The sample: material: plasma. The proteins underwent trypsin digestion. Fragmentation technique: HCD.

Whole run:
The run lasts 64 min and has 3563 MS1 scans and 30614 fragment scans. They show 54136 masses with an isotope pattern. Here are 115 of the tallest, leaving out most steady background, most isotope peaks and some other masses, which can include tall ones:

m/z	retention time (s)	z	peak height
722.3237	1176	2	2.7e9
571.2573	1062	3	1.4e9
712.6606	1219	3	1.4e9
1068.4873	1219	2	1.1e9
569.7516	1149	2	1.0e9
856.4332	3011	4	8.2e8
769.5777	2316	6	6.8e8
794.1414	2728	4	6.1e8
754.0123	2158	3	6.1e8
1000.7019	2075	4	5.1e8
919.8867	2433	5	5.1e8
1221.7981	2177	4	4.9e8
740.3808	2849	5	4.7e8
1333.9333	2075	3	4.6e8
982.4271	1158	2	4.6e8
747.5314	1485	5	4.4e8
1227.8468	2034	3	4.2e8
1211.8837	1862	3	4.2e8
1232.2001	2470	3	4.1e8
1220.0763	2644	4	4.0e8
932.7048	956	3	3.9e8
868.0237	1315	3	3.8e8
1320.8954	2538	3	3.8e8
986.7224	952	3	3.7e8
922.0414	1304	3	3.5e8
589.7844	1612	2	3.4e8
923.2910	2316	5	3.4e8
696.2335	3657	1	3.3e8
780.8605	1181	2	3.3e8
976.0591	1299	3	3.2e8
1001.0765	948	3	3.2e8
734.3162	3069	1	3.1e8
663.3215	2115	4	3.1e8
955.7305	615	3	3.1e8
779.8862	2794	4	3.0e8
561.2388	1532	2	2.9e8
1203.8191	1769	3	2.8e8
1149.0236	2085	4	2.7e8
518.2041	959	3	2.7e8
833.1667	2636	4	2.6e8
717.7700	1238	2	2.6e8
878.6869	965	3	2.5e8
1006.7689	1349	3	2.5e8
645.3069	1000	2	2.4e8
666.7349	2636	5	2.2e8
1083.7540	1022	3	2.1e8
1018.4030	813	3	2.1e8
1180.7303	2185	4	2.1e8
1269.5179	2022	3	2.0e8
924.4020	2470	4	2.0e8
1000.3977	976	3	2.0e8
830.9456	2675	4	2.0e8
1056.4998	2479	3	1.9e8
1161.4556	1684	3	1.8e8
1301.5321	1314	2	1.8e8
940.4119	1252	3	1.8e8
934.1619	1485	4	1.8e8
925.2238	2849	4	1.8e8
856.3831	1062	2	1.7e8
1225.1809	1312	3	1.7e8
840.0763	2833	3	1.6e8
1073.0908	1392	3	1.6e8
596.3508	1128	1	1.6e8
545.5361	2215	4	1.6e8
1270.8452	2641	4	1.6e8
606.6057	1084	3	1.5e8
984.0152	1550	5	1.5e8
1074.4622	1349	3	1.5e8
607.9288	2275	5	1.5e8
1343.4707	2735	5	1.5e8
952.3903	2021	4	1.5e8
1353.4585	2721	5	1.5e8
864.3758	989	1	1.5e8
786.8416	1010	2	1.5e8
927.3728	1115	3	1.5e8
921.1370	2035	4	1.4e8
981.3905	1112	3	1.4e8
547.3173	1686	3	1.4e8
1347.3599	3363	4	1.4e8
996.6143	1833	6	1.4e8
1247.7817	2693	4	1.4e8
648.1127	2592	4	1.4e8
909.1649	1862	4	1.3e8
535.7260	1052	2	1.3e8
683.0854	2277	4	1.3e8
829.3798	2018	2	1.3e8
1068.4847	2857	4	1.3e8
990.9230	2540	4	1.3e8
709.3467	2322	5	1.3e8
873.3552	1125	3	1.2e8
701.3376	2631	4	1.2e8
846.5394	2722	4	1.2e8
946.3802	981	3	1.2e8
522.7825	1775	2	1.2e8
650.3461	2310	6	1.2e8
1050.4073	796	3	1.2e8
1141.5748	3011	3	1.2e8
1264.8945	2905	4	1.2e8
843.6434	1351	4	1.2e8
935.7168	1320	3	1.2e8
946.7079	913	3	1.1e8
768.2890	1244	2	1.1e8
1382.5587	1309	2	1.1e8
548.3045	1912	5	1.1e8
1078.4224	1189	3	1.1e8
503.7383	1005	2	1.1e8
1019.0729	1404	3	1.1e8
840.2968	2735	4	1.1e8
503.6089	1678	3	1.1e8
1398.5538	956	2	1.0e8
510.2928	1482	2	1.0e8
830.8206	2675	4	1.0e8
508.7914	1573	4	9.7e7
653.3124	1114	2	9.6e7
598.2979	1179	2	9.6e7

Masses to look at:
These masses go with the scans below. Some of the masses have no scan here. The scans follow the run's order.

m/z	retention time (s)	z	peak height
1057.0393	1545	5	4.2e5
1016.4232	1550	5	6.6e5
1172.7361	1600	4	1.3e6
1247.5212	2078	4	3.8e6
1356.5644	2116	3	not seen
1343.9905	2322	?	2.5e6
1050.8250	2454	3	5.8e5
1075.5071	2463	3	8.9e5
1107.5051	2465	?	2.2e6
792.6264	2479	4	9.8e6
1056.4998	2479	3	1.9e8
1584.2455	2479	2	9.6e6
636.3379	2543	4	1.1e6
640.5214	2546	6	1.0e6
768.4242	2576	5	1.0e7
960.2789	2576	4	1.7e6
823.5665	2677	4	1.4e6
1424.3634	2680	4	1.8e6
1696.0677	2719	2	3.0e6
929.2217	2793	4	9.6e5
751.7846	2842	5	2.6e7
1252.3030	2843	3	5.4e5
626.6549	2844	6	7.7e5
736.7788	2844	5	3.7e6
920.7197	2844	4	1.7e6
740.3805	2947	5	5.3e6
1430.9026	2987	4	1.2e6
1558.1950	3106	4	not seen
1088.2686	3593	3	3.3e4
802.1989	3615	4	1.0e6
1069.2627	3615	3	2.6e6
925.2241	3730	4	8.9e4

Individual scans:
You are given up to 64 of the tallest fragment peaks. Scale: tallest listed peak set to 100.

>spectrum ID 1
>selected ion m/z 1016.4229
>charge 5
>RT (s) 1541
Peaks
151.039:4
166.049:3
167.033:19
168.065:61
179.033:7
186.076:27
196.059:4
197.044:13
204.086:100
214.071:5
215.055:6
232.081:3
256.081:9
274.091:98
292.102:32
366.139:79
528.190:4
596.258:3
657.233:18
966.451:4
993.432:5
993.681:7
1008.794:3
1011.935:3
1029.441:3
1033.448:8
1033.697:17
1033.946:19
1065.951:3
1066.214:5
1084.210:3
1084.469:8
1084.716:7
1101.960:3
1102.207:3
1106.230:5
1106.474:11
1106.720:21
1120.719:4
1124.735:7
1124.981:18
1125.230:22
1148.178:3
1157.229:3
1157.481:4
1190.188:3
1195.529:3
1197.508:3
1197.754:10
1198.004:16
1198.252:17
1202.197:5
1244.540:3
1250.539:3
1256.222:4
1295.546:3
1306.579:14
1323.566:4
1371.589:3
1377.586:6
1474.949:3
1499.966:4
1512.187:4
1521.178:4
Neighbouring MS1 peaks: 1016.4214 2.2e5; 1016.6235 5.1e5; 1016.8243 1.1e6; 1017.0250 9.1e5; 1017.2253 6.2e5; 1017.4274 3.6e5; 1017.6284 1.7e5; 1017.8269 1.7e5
Rank 1: unassigned

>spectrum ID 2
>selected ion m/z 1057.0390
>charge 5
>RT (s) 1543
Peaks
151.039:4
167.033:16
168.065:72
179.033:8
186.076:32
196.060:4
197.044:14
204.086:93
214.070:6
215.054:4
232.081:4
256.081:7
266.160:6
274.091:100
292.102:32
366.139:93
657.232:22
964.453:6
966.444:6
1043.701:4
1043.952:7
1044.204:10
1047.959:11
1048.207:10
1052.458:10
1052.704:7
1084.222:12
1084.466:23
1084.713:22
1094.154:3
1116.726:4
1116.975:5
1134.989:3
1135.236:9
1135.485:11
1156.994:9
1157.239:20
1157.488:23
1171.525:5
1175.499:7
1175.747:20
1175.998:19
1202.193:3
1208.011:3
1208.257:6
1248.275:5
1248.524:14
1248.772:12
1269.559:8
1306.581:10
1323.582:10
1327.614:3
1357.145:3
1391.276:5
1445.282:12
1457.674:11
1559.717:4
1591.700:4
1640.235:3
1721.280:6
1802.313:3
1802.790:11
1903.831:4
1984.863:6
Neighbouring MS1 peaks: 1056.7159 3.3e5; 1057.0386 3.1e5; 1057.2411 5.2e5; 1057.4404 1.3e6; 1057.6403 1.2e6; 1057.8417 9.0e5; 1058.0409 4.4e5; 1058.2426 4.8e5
Rank 1: unknown

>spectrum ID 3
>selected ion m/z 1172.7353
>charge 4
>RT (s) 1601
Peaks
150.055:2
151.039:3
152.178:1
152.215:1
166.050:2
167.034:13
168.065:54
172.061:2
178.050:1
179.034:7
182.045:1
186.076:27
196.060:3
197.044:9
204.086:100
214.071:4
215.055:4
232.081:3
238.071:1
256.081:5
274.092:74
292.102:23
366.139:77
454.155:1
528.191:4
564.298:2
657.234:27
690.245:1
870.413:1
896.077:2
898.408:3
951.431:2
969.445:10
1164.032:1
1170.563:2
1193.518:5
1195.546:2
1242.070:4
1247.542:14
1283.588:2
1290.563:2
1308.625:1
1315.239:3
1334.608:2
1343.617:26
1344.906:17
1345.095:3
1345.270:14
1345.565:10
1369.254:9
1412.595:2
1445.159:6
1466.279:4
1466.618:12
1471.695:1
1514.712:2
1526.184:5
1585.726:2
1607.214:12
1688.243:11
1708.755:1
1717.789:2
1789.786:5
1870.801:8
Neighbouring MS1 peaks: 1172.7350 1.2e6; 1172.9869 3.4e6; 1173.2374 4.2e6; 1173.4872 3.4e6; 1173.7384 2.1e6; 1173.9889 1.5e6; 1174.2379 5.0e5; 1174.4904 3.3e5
Rank 1: KEHETC(cam)LAPELYNGN(HexNAc4Hex5NeuAc2)YSTTQK 0.90
Peak annotations: {"168.065": "HexNAc-2H2O", "186.076": "HexNAc-H2O", "204.086": "HexNAc", "274.092": "NeuAc-H2O", "292.102": "NeuAc", "366.139": "HexHexNAc", "528.191": "Hex2HexNAc", "564.298": "y5", "657.234": "HexHexNAcNeuAc", "870.413": "a7", "896.077": "Y1(3+)", "898.408": "b7", "951.431": "b8-H2O", "969.445": "b8", "1195.546": "b10", "1242.070": "Y0(2+)", "1308.625": "b11", "1343.617": "Y1(2+)", "1445.159": "Y2(2+)", "1471.695": "b12", "1514.712": "y13", "1526.184": "Y3(2+)", "1585.726": "b13", "1607.214": "Y4(2+)", "1688.243": "Y5(2+)"}

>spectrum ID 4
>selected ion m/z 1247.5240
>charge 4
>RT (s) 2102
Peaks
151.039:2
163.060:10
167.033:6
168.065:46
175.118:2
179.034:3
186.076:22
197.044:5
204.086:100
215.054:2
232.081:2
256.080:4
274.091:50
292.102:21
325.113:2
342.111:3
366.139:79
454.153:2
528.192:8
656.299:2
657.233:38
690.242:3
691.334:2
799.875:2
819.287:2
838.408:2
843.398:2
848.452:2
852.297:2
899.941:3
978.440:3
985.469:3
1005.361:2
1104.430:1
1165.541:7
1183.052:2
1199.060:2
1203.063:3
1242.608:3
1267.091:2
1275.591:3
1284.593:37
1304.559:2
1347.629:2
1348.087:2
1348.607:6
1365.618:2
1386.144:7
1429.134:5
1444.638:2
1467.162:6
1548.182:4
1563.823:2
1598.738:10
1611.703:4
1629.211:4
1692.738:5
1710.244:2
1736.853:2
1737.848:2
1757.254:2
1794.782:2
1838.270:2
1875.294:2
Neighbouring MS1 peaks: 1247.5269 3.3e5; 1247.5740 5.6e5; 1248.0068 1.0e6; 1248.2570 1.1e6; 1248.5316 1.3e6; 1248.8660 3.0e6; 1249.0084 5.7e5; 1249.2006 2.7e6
Rank 1: unknown

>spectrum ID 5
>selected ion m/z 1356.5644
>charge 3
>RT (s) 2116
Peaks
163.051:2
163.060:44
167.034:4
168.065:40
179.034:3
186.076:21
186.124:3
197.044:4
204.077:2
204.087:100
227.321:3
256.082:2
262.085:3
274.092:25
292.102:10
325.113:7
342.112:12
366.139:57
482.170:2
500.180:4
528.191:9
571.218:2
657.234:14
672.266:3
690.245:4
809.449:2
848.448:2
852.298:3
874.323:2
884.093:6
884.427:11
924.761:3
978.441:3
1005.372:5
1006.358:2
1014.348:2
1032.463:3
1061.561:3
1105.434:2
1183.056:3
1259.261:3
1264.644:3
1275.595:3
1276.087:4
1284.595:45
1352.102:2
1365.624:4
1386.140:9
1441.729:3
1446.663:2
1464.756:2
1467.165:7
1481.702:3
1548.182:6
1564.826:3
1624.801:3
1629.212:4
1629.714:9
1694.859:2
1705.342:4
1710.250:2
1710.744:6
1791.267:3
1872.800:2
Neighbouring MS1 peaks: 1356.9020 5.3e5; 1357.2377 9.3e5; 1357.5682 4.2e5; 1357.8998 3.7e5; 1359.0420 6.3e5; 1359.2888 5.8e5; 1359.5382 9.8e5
Rank 1: STGKPTLYNVSLVMSDTAGTC(cam)Y plus an N-glycan near 1703 Da; its composition is open 0.90
Peak annotations: {"168.065": "HexNAc-2H2O", "186.076": "HexNAc-H2O", "186.124": "internal GK", "204.087": "HexNAc", "262.085": "internal TC(cam)", "342.112": "y2", "366.139": "HexHexNAc", "482.170": "y4-H2O", "500.180": "y4", "528.191": "Hex2HexNAc", "571.218": "y5", "672.266": "y6", "848.448": "b8", "874.323": "y8", "978.441": "Y3(3+)", "1005.372": "y9", "1032.463": "Y4(3+)", "1061.561": "b10", "1183.056": "Y0(2+)", "1284.595": "Y1(2+)", "1386.140": "Y2(2+)", "1467.165": "Y3(2+)", "1548.182": "Y4(2+)", "1629.212": "Y5(2+)", "1629.714": "Y5(2+) iso1"}

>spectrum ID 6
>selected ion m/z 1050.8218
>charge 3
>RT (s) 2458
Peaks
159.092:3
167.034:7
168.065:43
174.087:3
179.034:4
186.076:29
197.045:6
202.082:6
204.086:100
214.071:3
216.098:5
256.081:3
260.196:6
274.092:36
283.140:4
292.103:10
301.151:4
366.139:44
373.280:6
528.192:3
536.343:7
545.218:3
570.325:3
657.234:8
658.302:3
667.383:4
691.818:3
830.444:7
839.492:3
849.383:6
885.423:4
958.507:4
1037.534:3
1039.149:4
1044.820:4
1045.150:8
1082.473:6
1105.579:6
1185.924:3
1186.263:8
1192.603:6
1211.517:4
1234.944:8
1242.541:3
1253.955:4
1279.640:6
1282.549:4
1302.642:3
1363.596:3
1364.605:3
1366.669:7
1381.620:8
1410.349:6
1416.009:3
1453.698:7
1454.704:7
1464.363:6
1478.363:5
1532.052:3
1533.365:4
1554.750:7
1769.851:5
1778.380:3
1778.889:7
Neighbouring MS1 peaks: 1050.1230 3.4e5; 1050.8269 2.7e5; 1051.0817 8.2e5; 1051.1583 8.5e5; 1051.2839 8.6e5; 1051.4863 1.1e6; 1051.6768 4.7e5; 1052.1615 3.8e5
Rank 1: NSVDELNNN(-nh3)VEAVSQTSSSSFQYMYLLK 0.25; alternatively NSVDELN(-nh3)NNVEAVSQTSSSSFQYMYLLK 0.25; alternatively NSVDELNN(-nh3)NVEAVSQTSSSSFQYMYLLK 0.25; alternatively none of these 0.25
These differ only in where the modification sits.
Peak annotations (best match): {"174.087": "a2", "202.082": "b2", "260.196": "y2", "283.140": "b3-H2O", "301.151": "b3", "373.280": "y3", "528.192": "b5-NH3", "536.343": "y4", "545.218": "b5", "658.302": "b6", "667.383": "y5", "830.444": "y6", "885.423": "y15(2+)", "958.507": "y7", "1044.820": "prec-H2O(3+)", "1045.150": "prec-NH3(3+)", "1082.473": "b10", "1105.579": "y8", "1192.603": "y9", "1211.517": "b11", "1279.640": "y10", "1282.549": "b12", "1363.596": "b13-H2O", "1364.605": "b13-NH3", "1366.669": "y11", "1381.620": "b13", "1453.698": "y12", "1454.704": "y12 iso1", "1554.750": "y13", "1769.851": "y15"}

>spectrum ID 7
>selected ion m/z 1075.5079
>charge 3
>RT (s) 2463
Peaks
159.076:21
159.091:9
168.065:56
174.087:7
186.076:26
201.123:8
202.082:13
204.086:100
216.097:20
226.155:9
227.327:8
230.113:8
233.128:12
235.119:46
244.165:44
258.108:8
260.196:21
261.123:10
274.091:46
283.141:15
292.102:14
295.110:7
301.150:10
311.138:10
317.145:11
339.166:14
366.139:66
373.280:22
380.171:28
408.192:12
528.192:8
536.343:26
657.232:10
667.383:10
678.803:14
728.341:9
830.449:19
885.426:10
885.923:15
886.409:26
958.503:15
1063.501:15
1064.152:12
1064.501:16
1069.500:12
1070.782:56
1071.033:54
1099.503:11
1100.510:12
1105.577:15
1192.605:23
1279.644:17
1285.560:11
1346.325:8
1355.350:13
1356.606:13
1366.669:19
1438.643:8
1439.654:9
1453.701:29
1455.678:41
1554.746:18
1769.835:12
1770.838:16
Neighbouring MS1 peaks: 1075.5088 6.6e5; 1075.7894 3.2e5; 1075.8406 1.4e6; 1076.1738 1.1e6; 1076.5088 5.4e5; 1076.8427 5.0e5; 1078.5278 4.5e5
Rank 1: NSVDELNNNVE(cam)AVSQTSSSSFQYMYLLK 0.90
Peak annotations: {"174.087": "a2", "202.082": "b2", "260.196": "y2", "283.141": "b3-H2O", "301.150": "b3", "317.145": "internal SQT", "373.280": "y3", "408.192": "internal MYL", "528.192": "b5-NH3", "536.343": "y4", "667.383": "y5", "830.449": "y6", "885.426": "y15(2+)", "885.923": "y15(2+) iso1", "958.503": "y7", "1063.501": "y18(2+)", "1069.500": "prec-H2O(3+)", "1099.503": "b10", "1100.510": "b10 iso1", "1105.577": "y8", "1192.605": "y9", "1279.644": "y10", "1285.560": "b11", "1356.606": "b12", "1366.669": "y11", "1438.643": "b13-NH3", "1439.654": "b13-NH3 iso1", "1453.701": "y12", "1455.678": "b13", "1554.746": "y13", "1769.835": "y15", "1770.838": "y15 iso1"}

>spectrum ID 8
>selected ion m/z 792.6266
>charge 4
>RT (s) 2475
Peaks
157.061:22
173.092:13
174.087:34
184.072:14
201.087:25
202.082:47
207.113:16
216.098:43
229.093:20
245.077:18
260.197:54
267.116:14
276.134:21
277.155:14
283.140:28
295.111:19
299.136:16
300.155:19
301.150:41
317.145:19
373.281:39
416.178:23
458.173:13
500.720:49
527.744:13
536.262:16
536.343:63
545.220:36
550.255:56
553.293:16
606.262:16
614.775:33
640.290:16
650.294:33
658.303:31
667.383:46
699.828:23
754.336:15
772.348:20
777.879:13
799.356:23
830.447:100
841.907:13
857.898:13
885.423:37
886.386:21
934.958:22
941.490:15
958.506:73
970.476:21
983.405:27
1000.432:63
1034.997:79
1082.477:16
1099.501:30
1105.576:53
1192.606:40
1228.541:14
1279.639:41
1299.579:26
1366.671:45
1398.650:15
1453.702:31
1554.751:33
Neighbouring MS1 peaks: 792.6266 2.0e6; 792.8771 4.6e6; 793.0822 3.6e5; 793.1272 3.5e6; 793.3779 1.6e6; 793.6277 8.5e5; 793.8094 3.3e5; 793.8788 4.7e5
Relative to scan 7, the neutral mass is about 57.02 Da lighter. Recurring here: that scan's y7, y8, y9, y10, y11, y12, y13 and y15(2+). Moved by the same mass, divided by the ion's charge: that scan's b11 to 1228.541, b12 to 1299.579, b13 to 1398.650, y18(2+) to 1034.997.
Rank 1: NSVDELNNNVEAVSQTSSSSFQYMYLLK 0.99
Peak annotations: {"173.092": "internal EA-CO", "174.087": "a2", "184.072": "b2-H2O", "201.087": "internal EA", "202.082": "b2", "216.098": "internal SQ", "229.093": "internal NN", "245.077": "internal DE", "260.197": "y2", "267.116": "internal YM-CO", "276.134": "internal FQ", "277.155": "internal YL", "283.140": "b3-H2O", "295.111": "internal YM", "299.136": "internal SQT-H2O", "300.155": "internal VEA", "301.150": "b3", "317.145": "internal SQT", "373.281": "y3", "416.178": "b4", "458.173": "internal YMY", "536.343": "y4", "545.220": "b5", "553.293": "y8(2+)", "640.290": "b6-H2O", "658.303": "b6", "667.383": "y5", "754.336": "b7-H2O", "772.348": "b7", "777.879": "y13(2+)", "830.447": "y6", "841.907": "y14(2+)", "885.423": "y15(2+)", "886.386": "b8", "934.958": "y16(2+)", "958.506": "y7", "970.476": "y17(2+)", "983.405": "b9-NH3", "1000.432": "b9", "1034.997": "y18(2+)", "1082.477": "b10-NH3", "1099.501": "b10", "1105.576": "y8", "1192.606": "y9", "1228.541": "b11", "1279.639": "y10", "1299.579": "b12", "1366.671": "y11", "1398.650": "b13", "1453.702": "y12", "1554.751": "y13"}

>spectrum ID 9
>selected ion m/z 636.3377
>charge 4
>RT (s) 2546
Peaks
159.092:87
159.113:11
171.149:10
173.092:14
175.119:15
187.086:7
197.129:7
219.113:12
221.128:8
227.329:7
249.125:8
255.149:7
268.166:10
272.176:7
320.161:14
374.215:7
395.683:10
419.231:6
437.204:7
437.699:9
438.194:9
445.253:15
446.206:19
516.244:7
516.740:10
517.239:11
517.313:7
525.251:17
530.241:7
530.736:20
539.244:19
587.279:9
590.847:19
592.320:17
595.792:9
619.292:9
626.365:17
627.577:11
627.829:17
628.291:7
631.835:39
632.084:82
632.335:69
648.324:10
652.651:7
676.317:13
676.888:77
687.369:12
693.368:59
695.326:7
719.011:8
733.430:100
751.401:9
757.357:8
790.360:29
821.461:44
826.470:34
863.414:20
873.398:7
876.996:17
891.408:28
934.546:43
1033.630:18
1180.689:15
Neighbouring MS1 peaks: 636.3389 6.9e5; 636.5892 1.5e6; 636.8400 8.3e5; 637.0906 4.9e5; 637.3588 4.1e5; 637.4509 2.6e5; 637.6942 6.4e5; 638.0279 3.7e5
Rank 1: YGRNQGNTWLTAFVLKTFAQAR 0.99
Peak annotations: {"159.092": "W immonium", "173.092": "internal TA", "175.119": "y1", "219.113": "internal AF", "221.128": "internal TF-CO", "249.125": "internal TF", "320.161": "internal TAF", "374.215": "y3", "395.683": "b7(2+)", "419.231": "internal TAFV", "437.204": "b8-H2O(2+)", "437.699": "b8-NH3(2+)", "445.253": "y4", "446.206": "b8(2+)", "517.313": "y9(2+)", "530.241": "b9-H2O(2+)", "530.736": "b9-NH3(2+)", "539.244": "b9(2+)", "587.279": "b10-NH3(2+)", "590.847": "y10(2+)", "592.320": "y5", "595.792": "b10(2+)", "619.292": "b5", "626.365": "y11(2+)", "631.835": "prec-H2O(4+)", "632.084": "prec-NH3(4+)", "632.335": "prec-NH3(4+) iso1", "648.324": "a6", "676.317": "b6", "676.888": "y12(2+)", "693.368": "y6", "733.430": "y13(2+)", "790.360": "b7", "821.461": "y7", "826.470": "y14(2+)", "863.414": "a8", "873.398": "b8-H2O", "876.996": "y15(2+)", "891.408": "b8", "934.546": "y8", "1180.689": "y10"}

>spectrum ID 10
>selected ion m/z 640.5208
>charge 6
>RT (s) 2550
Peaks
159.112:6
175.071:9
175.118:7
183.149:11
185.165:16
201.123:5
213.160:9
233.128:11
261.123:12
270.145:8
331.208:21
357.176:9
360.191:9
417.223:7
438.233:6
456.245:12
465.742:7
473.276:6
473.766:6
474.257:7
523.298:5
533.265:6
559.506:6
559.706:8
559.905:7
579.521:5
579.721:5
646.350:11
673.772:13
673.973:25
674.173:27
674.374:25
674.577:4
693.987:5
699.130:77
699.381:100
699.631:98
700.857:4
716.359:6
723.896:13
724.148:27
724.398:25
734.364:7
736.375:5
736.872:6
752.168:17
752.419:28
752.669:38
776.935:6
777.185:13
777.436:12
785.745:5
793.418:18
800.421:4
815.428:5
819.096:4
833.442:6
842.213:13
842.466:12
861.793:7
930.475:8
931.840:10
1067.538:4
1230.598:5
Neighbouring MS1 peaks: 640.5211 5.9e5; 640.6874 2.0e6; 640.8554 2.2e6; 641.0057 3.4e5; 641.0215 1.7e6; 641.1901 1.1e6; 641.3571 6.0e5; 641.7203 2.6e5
Rank 1: SSLSVPYVIVPLKTGLQEVEVKAAVYHHFISDGVR 0.99
Peak annotations: {"175.071": "b2", "175.118": "y1", "270.145": "b3-H2O", "331.208": "y3", "357.176": "b4-H2O", "360.191": "internal VPY", "456.245": "b5-H2O", "465.742": "y8(2+)", "473.276": "internal PYVI", "474.257": "b5", "533.265": "y5", "646.350": "y6", "700.857": "y12(2+)", "716.359": "b7-H2O", "734.364": "b7", "736.375": "y13(2+)", "736.872": "y13(2+) iso1", "793.418": "y7", "800.421": "y14(2+)", "815.428": "b8-H2O", "819.096": "y22(3+)", "833.442": "b8", "861.793": "y23(3+)", "930.475": "y8", "931.840": "y25(3+)", "1067.538": "y9", "1230.598": "y10"}

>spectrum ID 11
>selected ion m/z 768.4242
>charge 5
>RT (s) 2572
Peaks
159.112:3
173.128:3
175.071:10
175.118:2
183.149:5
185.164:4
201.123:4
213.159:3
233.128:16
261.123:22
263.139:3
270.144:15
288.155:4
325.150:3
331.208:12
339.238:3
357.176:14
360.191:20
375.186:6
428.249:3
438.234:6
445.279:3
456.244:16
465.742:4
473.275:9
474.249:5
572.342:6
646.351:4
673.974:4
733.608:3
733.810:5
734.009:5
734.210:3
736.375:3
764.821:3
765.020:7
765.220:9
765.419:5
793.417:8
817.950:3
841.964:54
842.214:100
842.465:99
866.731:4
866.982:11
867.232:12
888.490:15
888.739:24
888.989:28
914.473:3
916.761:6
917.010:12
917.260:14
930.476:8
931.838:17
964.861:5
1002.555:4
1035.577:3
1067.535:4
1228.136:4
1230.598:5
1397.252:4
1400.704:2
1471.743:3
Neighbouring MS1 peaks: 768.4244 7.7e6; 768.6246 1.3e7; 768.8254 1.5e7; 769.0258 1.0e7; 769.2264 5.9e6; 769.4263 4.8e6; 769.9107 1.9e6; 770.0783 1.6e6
The same neutral mass as scan 10, in a different charge state and at about the same time. Recurring here: that scan's y6, y7, y8, y8(2+), y9, y10, y13(2+) and y25(3+).
Rank 1: SSLSVPYVIVPLKTGLQEVEVKAAVYHHFISDGVR 0.99
Peak annotations: {"175.071": "b2", "175.118": "y1", "270.144": "b3-H2O", "288.155": "b3", "331.208": "y3", "339.238": "internal PLK", "357.176": "b4-H2O", "360.191": "internal VPY", "375.186": "b4", "428.249": "internal EVKA", "456.244": "b5-H2O", "465.742": "y8(2+)", "473.275": "internal PYVI", "474.249": "b5", "572.342": "internal PYVIV", "646.351": "y6", "733.608": "y33(5+)", "733.810": "y33(5+) iso1", "734.009": "y33(5+) iso2", "734.210": "y33(5+) iso3", "736.375": "y13(2+)", "764.821": "prec-H2O(5+)", "765.020": "prec-NH3(5+)", "765.220": "prec-NH3(5+) iso1", "765.419": "prec-NH3(5+) iso2", "793.417": "y7", "914.473": "y16(2+)", "930.476": "y8", "931.838": "y25(3+)", "964.861": "y26(3+)", "1002.555": "y27(3+)", "1035.577": "y28(3+)", "1067.535": "y9", "1228.136": "y22(2+)", "1230.598": "y10", "1397.252": "y25(2+)", "1400.704": "y12", "1471.743": "y13"}

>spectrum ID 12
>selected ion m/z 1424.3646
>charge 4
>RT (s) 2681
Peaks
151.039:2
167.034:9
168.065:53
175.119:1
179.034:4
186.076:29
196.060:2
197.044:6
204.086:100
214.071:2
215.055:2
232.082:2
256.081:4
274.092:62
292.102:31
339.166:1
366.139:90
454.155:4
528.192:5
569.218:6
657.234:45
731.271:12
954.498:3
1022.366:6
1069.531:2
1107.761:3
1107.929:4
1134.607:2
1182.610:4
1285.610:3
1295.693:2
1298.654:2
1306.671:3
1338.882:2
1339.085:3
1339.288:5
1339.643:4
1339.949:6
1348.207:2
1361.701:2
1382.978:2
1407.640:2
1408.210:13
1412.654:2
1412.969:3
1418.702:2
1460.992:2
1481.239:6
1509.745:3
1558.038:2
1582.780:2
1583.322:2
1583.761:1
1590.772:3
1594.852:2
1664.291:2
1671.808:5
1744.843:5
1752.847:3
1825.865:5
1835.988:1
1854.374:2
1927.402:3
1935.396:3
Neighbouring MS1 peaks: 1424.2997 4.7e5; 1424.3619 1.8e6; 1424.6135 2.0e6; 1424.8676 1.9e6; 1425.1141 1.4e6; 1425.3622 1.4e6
Rank 1: AFEN(HexNAc6Hex7Fuc1NeuAc2)VTDLQWLILDHNLLENSK selected as M+1 0.90
Peak annotations: {"168.065": "HexNAc-2H2O", "186.076": "HexNAc-H2O", "204.086": "HexNAc", "274.092": "NeuAc-H2O", "292.102": "NeuAc", "366.139": "HexHexNAc", "528.192": "Hex2HexNAc", "657.234": "HexHexNAcNeuAc", "954.498": "y8", "1069.531": "y9", "1182.610": "y10", "1295.693": "y11", "1306.671": "Y0(2+)", "1408.210": "Y1(2+)", "1481.239": "Y1+Fuc(2+)", "1509.745": "Y2(2+)", "1582.780": "Y2+Fuc(2+)", "1590.772": "Y3(2+)", "1594.852": "y13", "1671.808": "Y4(2+)", "1835.988": "y15"}

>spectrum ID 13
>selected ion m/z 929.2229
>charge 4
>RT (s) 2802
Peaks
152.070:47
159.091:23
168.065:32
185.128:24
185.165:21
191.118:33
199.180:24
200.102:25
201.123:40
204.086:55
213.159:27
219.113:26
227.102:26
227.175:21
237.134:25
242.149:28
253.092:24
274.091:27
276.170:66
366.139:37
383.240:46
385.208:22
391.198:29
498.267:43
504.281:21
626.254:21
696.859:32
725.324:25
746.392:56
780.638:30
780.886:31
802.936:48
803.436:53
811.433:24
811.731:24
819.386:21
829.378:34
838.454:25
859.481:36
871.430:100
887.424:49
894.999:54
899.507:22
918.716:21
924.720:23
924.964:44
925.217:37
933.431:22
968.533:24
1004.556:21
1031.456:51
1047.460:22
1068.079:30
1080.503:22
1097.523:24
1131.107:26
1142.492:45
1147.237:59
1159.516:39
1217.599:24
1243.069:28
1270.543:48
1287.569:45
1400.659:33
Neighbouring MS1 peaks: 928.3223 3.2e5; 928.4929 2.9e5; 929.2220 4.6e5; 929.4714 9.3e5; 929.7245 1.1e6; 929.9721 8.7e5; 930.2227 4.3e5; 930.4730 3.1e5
Rank 1: unknown

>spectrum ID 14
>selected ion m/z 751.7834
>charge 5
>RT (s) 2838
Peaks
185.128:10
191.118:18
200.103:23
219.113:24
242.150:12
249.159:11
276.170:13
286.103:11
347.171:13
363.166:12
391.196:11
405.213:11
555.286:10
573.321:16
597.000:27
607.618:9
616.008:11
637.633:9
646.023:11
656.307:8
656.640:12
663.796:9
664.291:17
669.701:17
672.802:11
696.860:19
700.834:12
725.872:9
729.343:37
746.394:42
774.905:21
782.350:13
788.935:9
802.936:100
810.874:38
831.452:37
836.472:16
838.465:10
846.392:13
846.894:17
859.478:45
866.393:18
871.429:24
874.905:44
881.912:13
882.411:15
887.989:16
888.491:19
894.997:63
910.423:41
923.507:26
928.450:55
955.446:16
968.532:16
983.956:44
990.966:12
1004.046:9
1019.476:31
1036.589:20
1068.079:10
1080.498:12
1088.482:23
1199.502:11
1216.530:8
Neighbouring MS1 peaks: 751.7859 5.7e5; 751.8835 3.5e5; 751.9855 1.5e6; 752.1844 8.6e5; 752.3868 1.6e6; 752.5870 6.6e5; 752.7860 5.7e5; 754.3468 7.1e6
Rank 1: FKDLGEENFKALVLIAFAQYLQQC(cam)PFEDH(cam)VK 0.55; alternatively FKDLGEENFKALVLIAFAQYLQQC(cam)PFEDHVK(cam) 0.10; alternatively FKDLGEENFKALVLIAFAQYLQQC(cam)PFED(cam)HVK 0.05; alternatively none of these 0.30
These differ only in where the modification sits.
Peak annotations (best match): {"185.128": "internal AL", "191.118": "internal AF-CO", "200.103": "internal AQ", "219.113": "internal AF", "242.150": "internal LQ", "276.170": "b2", "347.171": "internal FAQ", "363.166": "internal AQY", "391.196": "b3", "405.213": "internal QYL", "555.286": "y4", "573.321": "b15(3+)", "597.000": "b16(3+)", "646.023": "b17(3+)", "656.307": "y15(3+)", "656.640": "y15(3+) iso1", "663.796": "y10-H2O(2+)", "664.291": "y10-NH3(2+)", "669.701": "b18(3+)", "672.802": "y10(2+)", "696.860": "b12(2+)", "729.343": "y11(2+)", "746.394": "b13(2+)", "782.350": "internal PFEDH(cam)V", "802.936": "b14(2+)", "810.874": "y12(2+)", "859.478": "b15(2+)", "866.393": "y13-NH3(2+)", "874.905": "y13(2+)", "894.997": "b16(2+)", "910.423": "y14(2+)", "928.450": "y7", "968.532": "b17(2+)", "983.956": "y15(2+)", "1004.046": "b18(2+)", "1019.476": "y16(2+)", "1068.079": "b19(2+)", "1080.498": "b9", "1088.482": "y8", "1199.502": "y9-NH3", "1216.530": "y9"}

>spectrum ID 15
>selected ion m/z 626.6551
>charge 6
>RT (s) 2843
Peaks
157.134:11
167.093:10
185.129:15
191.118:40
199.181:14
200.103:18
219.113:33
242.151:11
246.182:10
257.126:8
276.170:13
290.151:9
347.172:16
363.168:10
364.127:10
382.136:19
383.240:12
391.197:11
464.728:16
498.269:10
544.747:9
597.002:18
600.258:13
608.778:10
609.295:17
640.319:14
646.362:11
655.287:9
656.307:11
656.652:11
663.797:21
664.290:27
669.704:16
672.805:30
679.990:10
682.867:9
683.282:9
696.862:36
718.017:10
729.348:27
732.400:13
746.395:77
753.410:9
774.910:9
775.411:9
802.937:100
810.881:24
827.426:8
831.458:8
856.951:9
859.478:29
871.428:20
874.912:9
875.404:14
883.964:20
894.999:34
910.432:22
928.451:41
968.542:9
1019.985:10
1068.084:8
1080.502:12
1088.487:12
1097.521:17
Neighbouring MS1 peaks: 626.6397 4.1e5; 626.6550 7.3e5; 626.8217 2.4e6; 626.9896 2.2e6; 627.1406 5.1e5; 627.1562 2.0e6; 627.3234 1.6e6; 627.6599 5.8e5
Rank 1: FKDLGEENFKALVLIAFAQYLQQC(cam)PFE(cam)DHVK 0.65; alternatively none of these 0.35
Peak annotations: {"157.134": "internal AL-CO", "185.129": "internal AL", "191.118": "internal AF-CO", "200.103": "internal AQ", "219.113": "internal AF", "242.151": "internal LQ", "246.182": "y2", "257.126": "internal QQ", "276.170": "b2", "290.151": "internal AFA", "347.172": "internal FAQ", "363.168": "internal AQY", "383.240": "y3", "391.197": "b3", "464.728": "y7(2+)", "498.269": "y4", "544.747": "y8(2+)", "597.002": "b16(3+)", "600.258": "y9-NH3(2+)", "608.778": "y9(2+)", "640.319": "b11(2+)", "656.307": "y15(3+)", "663.797": "y10-H2O(2+)", "664.290": "y10-NH3(2+)", "669.704": "b18(3+)", "672.805": "y10(2+)", "679.990": "y16(3+)", "683.282": "internal PFE(cam)DH", "696.862": "b12(2+)", "729.348": "y11(2+)", "746.395": "b13(2+)", "802.937": "b14(2+)", "810.881": "y12(2+)", "859.478": "b15(2+)", "874.912": "y13(2+)", "894.999": "b16(2+)", "910.432": "y14(2+)", "928.451": "y7", "968.542": "b17(2+)", "1068.084": "b19(2+)", "1080.502": "b9", "1088.487": "y8"}

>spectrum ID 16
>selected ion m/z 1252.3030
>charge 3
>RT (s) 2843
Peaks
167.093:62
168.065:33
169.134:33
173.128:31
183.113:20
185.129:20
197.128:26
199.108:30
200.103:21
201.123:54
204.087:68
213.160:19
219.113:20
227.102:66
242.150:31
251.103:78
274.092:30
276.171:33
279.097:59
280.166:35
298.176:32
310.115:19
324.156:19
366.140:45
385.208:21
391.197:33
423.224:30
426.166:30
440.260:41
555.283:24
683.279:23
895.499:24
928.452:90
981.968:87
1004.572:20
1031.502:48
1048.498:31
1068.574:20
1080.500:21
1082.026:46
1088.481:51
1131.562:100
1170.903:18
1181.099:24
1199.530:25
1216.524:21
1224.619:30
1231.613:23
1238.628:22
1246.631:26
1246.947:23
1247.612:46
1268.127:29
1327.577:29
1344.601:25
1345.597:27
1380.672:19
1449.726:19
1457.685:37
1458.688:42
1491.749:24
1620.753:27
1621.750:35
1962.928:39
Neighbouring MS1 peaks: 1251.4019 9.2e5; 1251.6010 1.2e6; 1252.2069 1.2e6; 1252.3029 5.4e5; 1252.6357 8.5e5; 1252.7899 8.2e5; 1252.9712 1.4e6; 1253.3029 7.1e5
Rank 1: FKDLGEENFKALVLIAFAQYLQQC(cam)PFEDH(cam)VK 0.35; alternatively none of these 0.65
Peak annotations: {"276.171": "b2", "391.197": "b3", "440.260": "y3", "555.283": "y4", "683.279": "internal PFEDH(cam)", "928.452": "y7", "1080.500": "b9", "1088.481": "y8", "1238.628": "y20(2+)", "1246.631": "prec-NH3(3+)", "1327.577": "y10-NH3", "1344.601": "y10", "1345.597": "y10 iso1", "1457.685": "y11", "1458.688": "y11 iso1", "1620.753": "y12", "1621.750": "y12 iso1"}

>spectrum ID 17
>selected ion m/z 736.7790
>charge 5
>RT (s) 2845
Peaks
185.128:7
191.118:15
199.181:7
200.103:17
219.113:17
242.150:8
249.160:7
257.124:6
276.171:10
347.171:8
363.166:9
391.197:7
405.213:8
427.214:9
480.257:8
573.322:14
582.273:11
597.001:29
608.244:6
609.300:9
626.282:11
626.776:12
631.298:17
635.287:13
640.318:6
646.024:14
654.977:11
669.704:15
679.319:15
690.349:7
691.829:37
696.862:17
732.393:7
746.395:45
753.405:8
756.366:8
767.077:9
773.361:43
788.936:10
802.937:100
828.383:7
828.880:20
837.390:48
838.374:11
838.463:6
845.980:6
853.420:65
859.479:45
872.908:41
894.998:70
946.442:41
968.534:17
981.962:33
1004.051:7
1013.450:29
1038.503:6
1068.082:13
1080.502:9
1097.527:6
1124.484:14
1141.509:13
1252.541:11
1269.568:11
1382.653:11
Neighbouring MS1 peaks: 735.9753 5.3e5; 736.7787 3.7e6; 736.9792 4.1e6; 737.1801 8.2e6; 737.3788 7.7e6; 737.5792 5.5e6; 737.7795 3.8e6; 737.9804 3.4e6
Rank 1: FKDLGEENFKALVLIAFAQYLQQC(cam)PFED(-h2o)HVK 0.85; alternatively none of these 0.15
Peak annotations: {"185.128": "internal AL", "191.118": "internal AF-CO", "200.103": "internal AQ", "219.113": "internal AF", "242.150": "internal LQ", "257.124": "internal QQ", "276.171": "b2", "347.171": "internal FAQ", "363.166": "internal AQY", "391.197": "b3", "405.213": "internal QYL", "427.214": "y7(2+)", "480.257": "y4", "573.322": "b15(3+)", "582.273": "y14(3+)", "597.001": "b16(3+)", "608.244": "internal PFED(-h2o)H", "609.300": "y5", "626.282": "y10-H2O(2+)", "626.776": "y10-NH3(2+)", "631.298": "y15(3+)", "635.287": "y10(2+)", "640.318": "b11(2+)", "646.024": "b17(3+)", "654.977": "y16(3+)", "669.704": "b18(3+)", "690.349": "b6", "691.829": "y11(2+)", "696.862": "b12(2+)", "746.395": "b13(2+)", "756.366": "y6", "773.361": "y12(2+)", "802.937": "b14(2+)", "828.383": "y13-H2O(2+)", "828.880": "y13-NH3(2+)", "837.390": "y13(2+)", "853.420": "y7", "859.479": "b15(2+)", "872.908": "y14(2+)", "894.998": "b16(2+)", "946.442": "y15(2+)", "968.534": "b17(2+)", "981.962": "y16(2+)", "1004.051": "b18(2+)", "1013.450": "y8", "1038.503": "y17(2+)", "1068.082": "b19(2+)", "1080.502": "b9", "1124.484": "y9-NH3", "1141.509": "y9", "1252.541": "y10-NH3", "1269.568": "y10", "1382.653": "y11"}

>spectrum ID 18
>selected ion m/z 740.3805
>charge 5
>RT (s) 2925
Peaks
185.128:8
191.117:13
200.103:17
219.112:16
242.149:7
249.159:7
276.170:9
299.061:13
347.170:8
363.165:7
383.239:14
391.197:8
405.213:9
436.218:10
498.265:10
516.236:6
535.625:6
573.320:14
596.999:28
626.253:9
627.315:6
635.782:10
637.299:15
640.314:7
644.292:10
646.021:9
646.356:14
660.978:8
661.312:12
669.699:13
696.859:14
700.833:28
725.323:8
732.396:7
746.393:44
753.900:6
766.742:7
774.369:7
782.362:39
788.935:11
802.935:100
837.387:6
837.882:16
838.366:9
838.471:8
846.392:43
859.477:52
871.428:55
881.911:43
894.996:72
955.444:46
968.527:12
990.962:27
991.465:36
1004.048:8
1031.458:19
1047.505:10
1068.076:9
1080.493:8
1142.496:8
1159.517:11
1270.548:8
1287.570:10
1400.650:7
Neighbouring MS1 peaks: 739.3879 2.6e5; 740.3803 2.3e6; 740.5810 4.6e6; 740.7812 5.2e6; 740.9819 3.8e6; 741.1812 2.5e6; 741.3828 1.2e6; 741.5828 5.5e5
Against scan 17, this peptide measures about 18.01 Da heavier. Shared peaks include scan 17's b15(3+), b16(2+), b16(3+), b17(2+), b17(3+), b18(2+), b18(3+) and b19(2+). Moved by the same mass, divided by the ion's charge: scan 17's y4 to 498.265, y6 to 774.369, y7 to 871.428, y7(2+) to 436.218, y8 to 1031.458.
Rank 1: FKDLGEENFKALVLIAFAQYLQQC(cam)PFEDHVK 0.99
Peak annotations: {"185.128": "internal AL", "191.117": "internal AF-CO", "200.103": "internal AQ", "219.112": "internal AF", "242.149": "internal LQ", "276.170": "b2", "347.170": "internal FAQ", "363.165": "internal AQY", "383.239": "y3", "391.197": "b3", "405.213": "internal QYL", "436.218": "y7(2+)", "498.265": "y4", "516.236": "y8(2+)", "535.625": "b14(3+)", "573.320": "b15(3+)", "596.999": "b16(3+)", "626.253": "internal PFEDH", "635.782": "y10-NH3(2+)", "637.299": "y15(3+)", "640.314": "b11(2+)", "644.292": "y10(2+)", "646.021": "b17(3+)", "646.356": "b17(3+) iso1", "660.978": "y16(3+)", "661.312": "y16(3+) iso1", "669.699": "b18(3+)", "696.859": "b12(2+)", "700.833": "y11(2+)", "725.323": "internal PFEDHV", "746.393": "b13(2+)", "766.742": "b20(3+)", "774.369": "y6", "782.362": "y12(2+)", "802.935": "b14(2+)", "837.387": "y13-H2O(2+)", "837.882": "y13-NH3(2+)", "846.392": "y13(2+)", "859.477": "b15(2+)", "871.428": "y7", "881.911": "y14(2+)", "894.996": "b16(2+)", "955.444": "y15(2+)", "968.527": "b17(2+)", "990.962": "y16(2+)", "991.465": "y16(2+) iso1", "1004.048": "b18(2+)", "1031.458": "y8", "1047.505": "y17(2+)", "1068.076": "b19(2+)", "1080.493": "b9", "1142.496": "y9-NH3", "1159.517": "y9", "1270.548": "y10-NH3", "1287.570": "y10", "1400.650": "y11"}

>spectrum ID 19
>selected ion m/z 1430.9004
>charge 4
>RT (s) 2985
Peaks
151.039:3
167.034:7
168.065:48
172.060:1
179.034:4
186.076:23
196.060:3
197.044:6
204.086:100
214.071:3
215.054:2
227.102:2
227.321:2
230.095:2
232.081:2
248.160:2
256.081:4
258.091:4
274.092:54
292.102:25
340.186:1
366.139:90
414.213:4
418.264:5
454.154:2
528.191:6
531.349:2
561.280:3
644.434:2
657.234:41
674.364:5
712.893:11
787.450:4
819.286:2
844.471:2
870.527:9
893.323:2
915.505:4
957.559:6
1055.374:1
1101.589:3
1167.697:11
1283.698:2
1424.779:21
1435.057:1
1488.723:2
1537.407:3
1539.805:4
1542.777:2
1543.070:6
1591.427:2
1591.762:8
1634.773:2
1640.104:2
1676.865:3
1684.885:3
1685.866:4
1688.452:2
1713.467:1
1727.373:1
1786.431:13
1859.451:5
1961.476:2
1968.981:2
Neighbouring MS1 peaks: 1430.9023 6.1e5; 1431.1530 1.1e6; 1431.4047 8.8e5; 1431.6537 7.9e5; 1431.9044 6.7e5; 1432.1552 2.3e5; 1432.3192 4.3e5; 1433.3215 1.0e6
Rank 1: LYHFLLGAWSLN(HexNAc4Hex5Fuc1NeuAc2)ATELDPC(cam)PLSPELLGLTK selected as M+1 0.90
Peak annotations: {"168.065": "HexNAc-2H2O", "186.076": "HexNAc-H2O", "204.086": "HexNAc", "227.102": "internal PE", "230.095": "internal PC(cam)-CO", "248.160": "y2", "258.091": "internal PC(cam)", "274.092": "NeuAc-H2O", "292.102": "NeuAc", "340.186": "internal PEL", "366.139": "HexHexNAc", "414.213": "b3", "418.264": "y4", "528.191": "Hex2HexNAc", "531.349": "y5", "561.280": "b4", "644.434": "y6", "657.234": "HexHexNAcNeuAc", "674.364": "b5", "712.893": "y13(2+)", "787.450": "b6", "844.471": "b7", "870.527": "y8", "915.505": "b8", "957.559": "y9", "1101.589": "b9", "1167.697": "y11", "1283.698": "b11-H2O", "1424.779": "y13", "1539.805": "y14", "1684.885": "Y0(2+)", "1786.431": "Y1(2+)", "1859.451": "Y1+Fuc(2+)", "1968.981": "Y3(2+)"}

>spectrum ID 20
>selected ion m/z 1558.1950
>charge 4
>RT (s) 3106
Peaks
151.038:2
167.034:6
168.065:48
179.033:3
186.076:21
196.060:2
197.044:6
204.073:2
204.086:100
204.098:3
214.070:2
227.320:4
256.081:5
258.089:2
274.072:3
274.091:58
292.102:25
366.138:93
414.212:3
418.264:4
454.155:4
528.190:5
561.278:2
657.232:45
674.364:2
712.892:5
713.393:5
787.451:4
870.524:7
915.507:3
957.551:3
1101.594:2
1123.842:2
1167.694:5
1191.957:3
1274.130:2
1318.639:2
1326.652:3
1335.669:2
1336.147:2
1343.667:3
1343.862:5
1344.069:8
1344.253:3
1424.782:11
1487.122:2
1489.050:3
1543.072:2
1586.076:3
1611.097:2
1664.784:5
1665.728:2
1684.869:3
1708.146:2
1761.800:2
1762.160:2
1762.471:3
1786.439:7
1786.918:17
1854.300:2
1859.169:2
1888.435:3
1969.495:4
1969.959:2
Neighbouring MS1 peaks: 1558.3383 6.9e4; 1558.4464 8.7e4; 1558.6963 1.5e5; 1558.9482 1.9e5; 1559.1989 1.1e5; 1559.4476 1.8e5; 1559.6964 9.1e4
Rank 1: LYHFLLGAWSLN(HexNAc5Hex6NeuAc3)ATELDPC(cam)PLSPELLGLTK 0.90
Peak annotations: {"168.065": "HexNAc-2H2O", "186.076": "HexNAc-H2O", "204.086": "HexNAc", "258.089": "internal PC(cam)", "274.091": "NeuAc-H2O", "292.102": "NeuAc", "366.138": "HexHexNAc", "414.212": "b3", "418.264": "y4", "528.190": "Hex2HexNAc", "561.278": "b4", "657.232": "HexHexNAcNeuAc", "674.364": "b5", "712.892": "y13(2+)", "713.393": "y13(2+) iso1", "787.451": "b6", "870.524": "y8", "915.507": "b8", "957.551": "y9", "1101.594": "b9", "1167.694": "y11", "1424.782": "y13", "1684.869": "Y0(2+)", "1786.439": "Y1(2+)"}

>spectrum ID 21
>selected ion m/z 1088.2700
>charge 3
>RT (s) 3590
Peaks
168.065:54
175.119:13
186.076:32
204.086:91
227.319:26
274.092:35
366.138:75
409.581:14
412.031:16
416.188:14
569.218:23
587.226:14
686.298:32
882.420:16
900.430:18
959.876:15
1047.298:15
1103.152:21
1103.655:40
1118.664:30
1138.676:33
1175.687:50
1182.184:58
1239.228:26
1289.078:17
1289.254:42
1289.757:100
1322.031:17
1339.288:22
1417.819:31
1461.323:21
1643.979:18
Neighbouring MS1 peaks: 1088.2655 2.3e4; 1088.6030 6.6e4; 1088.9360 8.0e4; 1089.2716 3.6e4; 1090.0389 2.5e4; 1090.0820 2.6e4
Rank 1: GGVEDEVTLSAYITIALLEIPLTVTH(cam)PVVR 0.30; alternatively none of these 0.70
Peak annotations: {"175.119": "y1", "569.218": "b6-H2O", "587.226": "b6", "686.298": "b7", "882.420": "b9-H2O", "900.430": "b9", "1103.152": "y19(2+)", "1103.655": "y19(2+) iso1", "1138.676": "y20(2+)", "1175.687": "y10", "1182.184": "y21(2+)", "1289.254": "y23(2+)", "1289.757": "y23(2+) iso1", "1417.819": "y12", "1643.979": "y14"}

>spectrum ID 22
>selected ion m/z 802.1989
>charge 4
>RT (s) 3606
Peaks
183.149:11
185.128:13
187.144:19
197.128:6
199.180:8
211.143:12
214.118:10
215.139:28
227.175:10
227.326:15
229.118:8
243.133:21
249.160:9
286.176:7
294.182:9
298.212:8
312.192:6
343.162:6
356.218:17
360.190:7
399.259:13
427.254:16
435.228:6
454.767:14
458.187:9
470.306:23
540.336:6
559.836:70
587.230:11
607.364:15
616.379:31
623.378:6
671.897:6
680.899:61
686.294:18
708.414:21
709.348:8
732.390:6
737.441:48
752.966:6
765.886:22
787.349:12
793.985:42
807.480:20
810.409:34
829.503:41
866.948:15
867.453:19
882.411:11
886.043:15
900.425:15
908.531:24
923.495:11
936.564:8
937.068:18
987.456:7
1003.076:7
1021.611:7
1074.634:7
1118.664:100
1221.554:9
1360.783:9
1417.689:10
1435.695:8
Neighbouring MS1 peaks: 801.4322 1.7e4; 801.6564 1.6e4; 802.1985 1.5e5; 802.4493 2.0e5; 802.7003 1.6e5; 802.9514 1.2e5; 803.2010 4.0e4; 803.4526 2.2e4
Rank 1: GGVEDEVTLSAYITIALLEIPLTVTHPVVR 0.99
Peak annotations: {"183.149": "internal IP-CO", "185.128": "internal IA", "187.144": "internal TL-CO", "197.128": "internal PV", "199.180": "internal LL-CO", "211.143": "internal IP", "214.118": "b3", "215.139": "internal TL", "227.175": "internal LL", "229.118": "internal VE", "243.133": "internal LE", "286.176": "internal TIA", "294.182": "internal PLT-H2O", "298.212": "internal IAL", "312.192": "internal PLT", "343.162": "b4", "356.218": "internal LLE", "399.259": "internal ITIA", "427.254": "internal ALLE", "454.767": "y8(2+)", "458.187": "b5", "470.306": "y4", "559.836": "y10(2+)", "587.230": "b6", "607.364": "y5", "616.379": "y11(2+)", "671.897": "y12-H2O(2+)", "680.899": "y12(2+)", "686.294": "b7", "708.414": "y6", "737.441": "y13(2+)", "787.349": "b8", "793.985": "y14(2+)", "807.480": "y7", "829.503": "y15(2+)", "882.411": "b9-H2O", "886.043": "y16(2+)", "900.425": "b9", "908.531": "y8", "936.564": "y17(2+)", "937.068": "y17(2+) iso1", "987.456": "b10", "1021.611": "y9", "1074.634": "y19(2+)", "1118.664": "y10", "1221.554": "b12", "1360.783": "y12", "1417.689": "b14-H2O", "1435.695": "b14"}

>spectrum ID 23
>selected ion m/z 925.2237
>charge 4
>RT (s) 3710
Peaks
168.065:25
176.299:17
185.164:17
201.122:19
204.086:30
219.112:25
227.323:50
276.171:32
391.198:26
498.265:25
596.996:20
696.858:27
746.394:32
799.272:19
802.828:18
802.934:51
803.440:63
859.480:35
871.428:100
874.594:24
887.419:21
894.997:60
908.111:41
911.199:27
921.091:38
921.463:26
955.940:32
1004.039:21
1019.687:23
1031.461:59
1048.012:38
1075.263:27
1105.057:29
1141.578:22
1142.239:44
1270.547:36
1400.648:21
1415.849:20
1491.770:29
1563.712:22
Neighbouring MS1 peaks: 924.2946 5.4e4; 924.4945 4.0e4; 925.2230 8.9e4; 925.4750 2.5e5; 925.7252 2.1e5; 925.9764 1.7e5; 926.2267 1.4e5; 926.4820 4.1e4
The same neutral mass as scan 18, at another charge, but 13 min later. Shared peaks include that scan's b15(2+), b16(2+), b16(3+), b18(2+), y4, y7, y8 and y11.
Rank 1: FKDLGEENFKALVLIAFAQYLQQC(cam)PFEDHVK 0.90
Peak annotations: {"219.112": "internal AF", "276.171": "b2", "391.198": "b3", "498.265": "y4", "596.996": "b16(3+)", "696.858": "b12(2+)", "746.394": "b13(2+)", "802.934": "b14(2+)", "803.440": "b14(2+) iso1", "859.480": "b15(2+)", "871.428": "y7", "894.997": "b16(2+)", "1004.039": "b18(2+)", "1031.461": "y8", "1141.578": "y29(3+)", "1270.547": "y10-NH3", "1400.648": "y11", "1491.770": "b13", "1563.712": "y12"}

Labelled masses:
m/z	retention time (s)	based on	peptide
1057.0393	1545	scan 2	not assigned
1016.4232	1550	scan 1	not assigned
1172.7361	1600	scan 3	KEHETC(cam)LAPELYNGN(HexNAc4Hex5NeuAc2)YSTTQK
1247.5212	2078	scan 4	not assigned
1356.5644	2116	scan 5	STGKPTLYNVSLVMSDTAGTC(cam)Y with an N-glycan of about 1703 Da, composition not settled
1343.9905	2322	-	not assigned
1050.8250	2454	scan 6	NSVDELNNN(-nh3)VEAVSQTSSSSFQYMYLLK (only a guess)
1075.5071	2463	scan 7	NSVDELNNNVE(cam)AVSQTSSSSFQYMYLLK
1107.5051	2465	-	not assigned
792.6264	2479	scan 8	NSVDELNNNVEAVSQTSSSSFQYMYLLK
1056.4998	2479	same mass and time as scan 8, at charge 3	NSVDELNNNVEAVSQTSSSSFQYMYLLK
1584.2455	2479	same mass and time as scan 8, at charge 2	NSVDELNNNVEAVSQTSSSSFQYMYLLK
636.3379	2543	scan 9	YGRNQGNTWLTAFVLKTFAQAR
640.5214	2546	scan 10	SSLSVPYVIVPLKTGLQEVEVKAAVYHHFISDGVR
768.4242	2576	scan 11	SSLSVPYVIVPLKTGLQEVEVKAAVYHHFISDGVR
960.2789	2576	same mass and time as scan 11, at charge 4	SSLSVPYVIVPLKTGLQEVEVKAAVYHHFISDGVR
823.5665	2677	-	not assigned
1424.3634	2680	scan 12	AFEN(HexNAc6Hex7Fuc1NeuAc2)VTDLQWLILDHNLLENSK selected as M+1
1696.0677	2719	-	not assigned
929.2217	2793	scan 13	not assigned
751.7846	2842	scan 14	FKDLGEENFKALVLIAFAQYLQQC(cam)PFEDH(cam)VK (uncertain)
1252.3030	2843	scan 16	FKDLGEENFKALVLIAFAQYLQQC(cam)PFEDH(cam)VK (only a guess)
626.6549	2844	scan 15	FKDLGEENFKALVLIAFAQYLQQC(cam)PFE(cam)DHVK (uncertain)
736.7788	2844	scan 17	FKDLGEENFKALVLIAFAQYLQQC(cam)PFED(-h2o)HVK
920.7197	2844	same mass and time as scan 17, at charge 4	FKDLGEENFKALVLIAFAQYLQQC(cam)PFED(-h2o)HVK
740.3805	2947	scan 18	FKDLGEENFKALVLIAFAQYLQQC(cam)PFEDHVK
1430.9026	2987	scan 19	LYHFLLGAWSLN(HexNAc4Hex5Fuc1NeuAc2)ATELDPC(cam)PLSPELLGLTK selected as M+1
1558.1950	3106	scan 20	LYHFLLGAWSLN(HexNAc5Hex6NeuAc3)ATELDPC(cam)PLSPELLGLTK
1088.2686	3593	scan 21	GGVEDEVTLSAYITIALLEIPLTVTH(cam)PVVR (only a guess)
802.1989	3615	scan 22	GGVEDEVTLSAYITIALLEIPLTVTHPVVR
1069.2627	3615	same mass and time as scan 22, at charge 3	GGVEDEVTLSAYITIALLEIPLTVTHPVVR
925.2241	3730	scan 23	FKDLGEENFKALVLIAFAQYLQQC(cam)PFEDHVK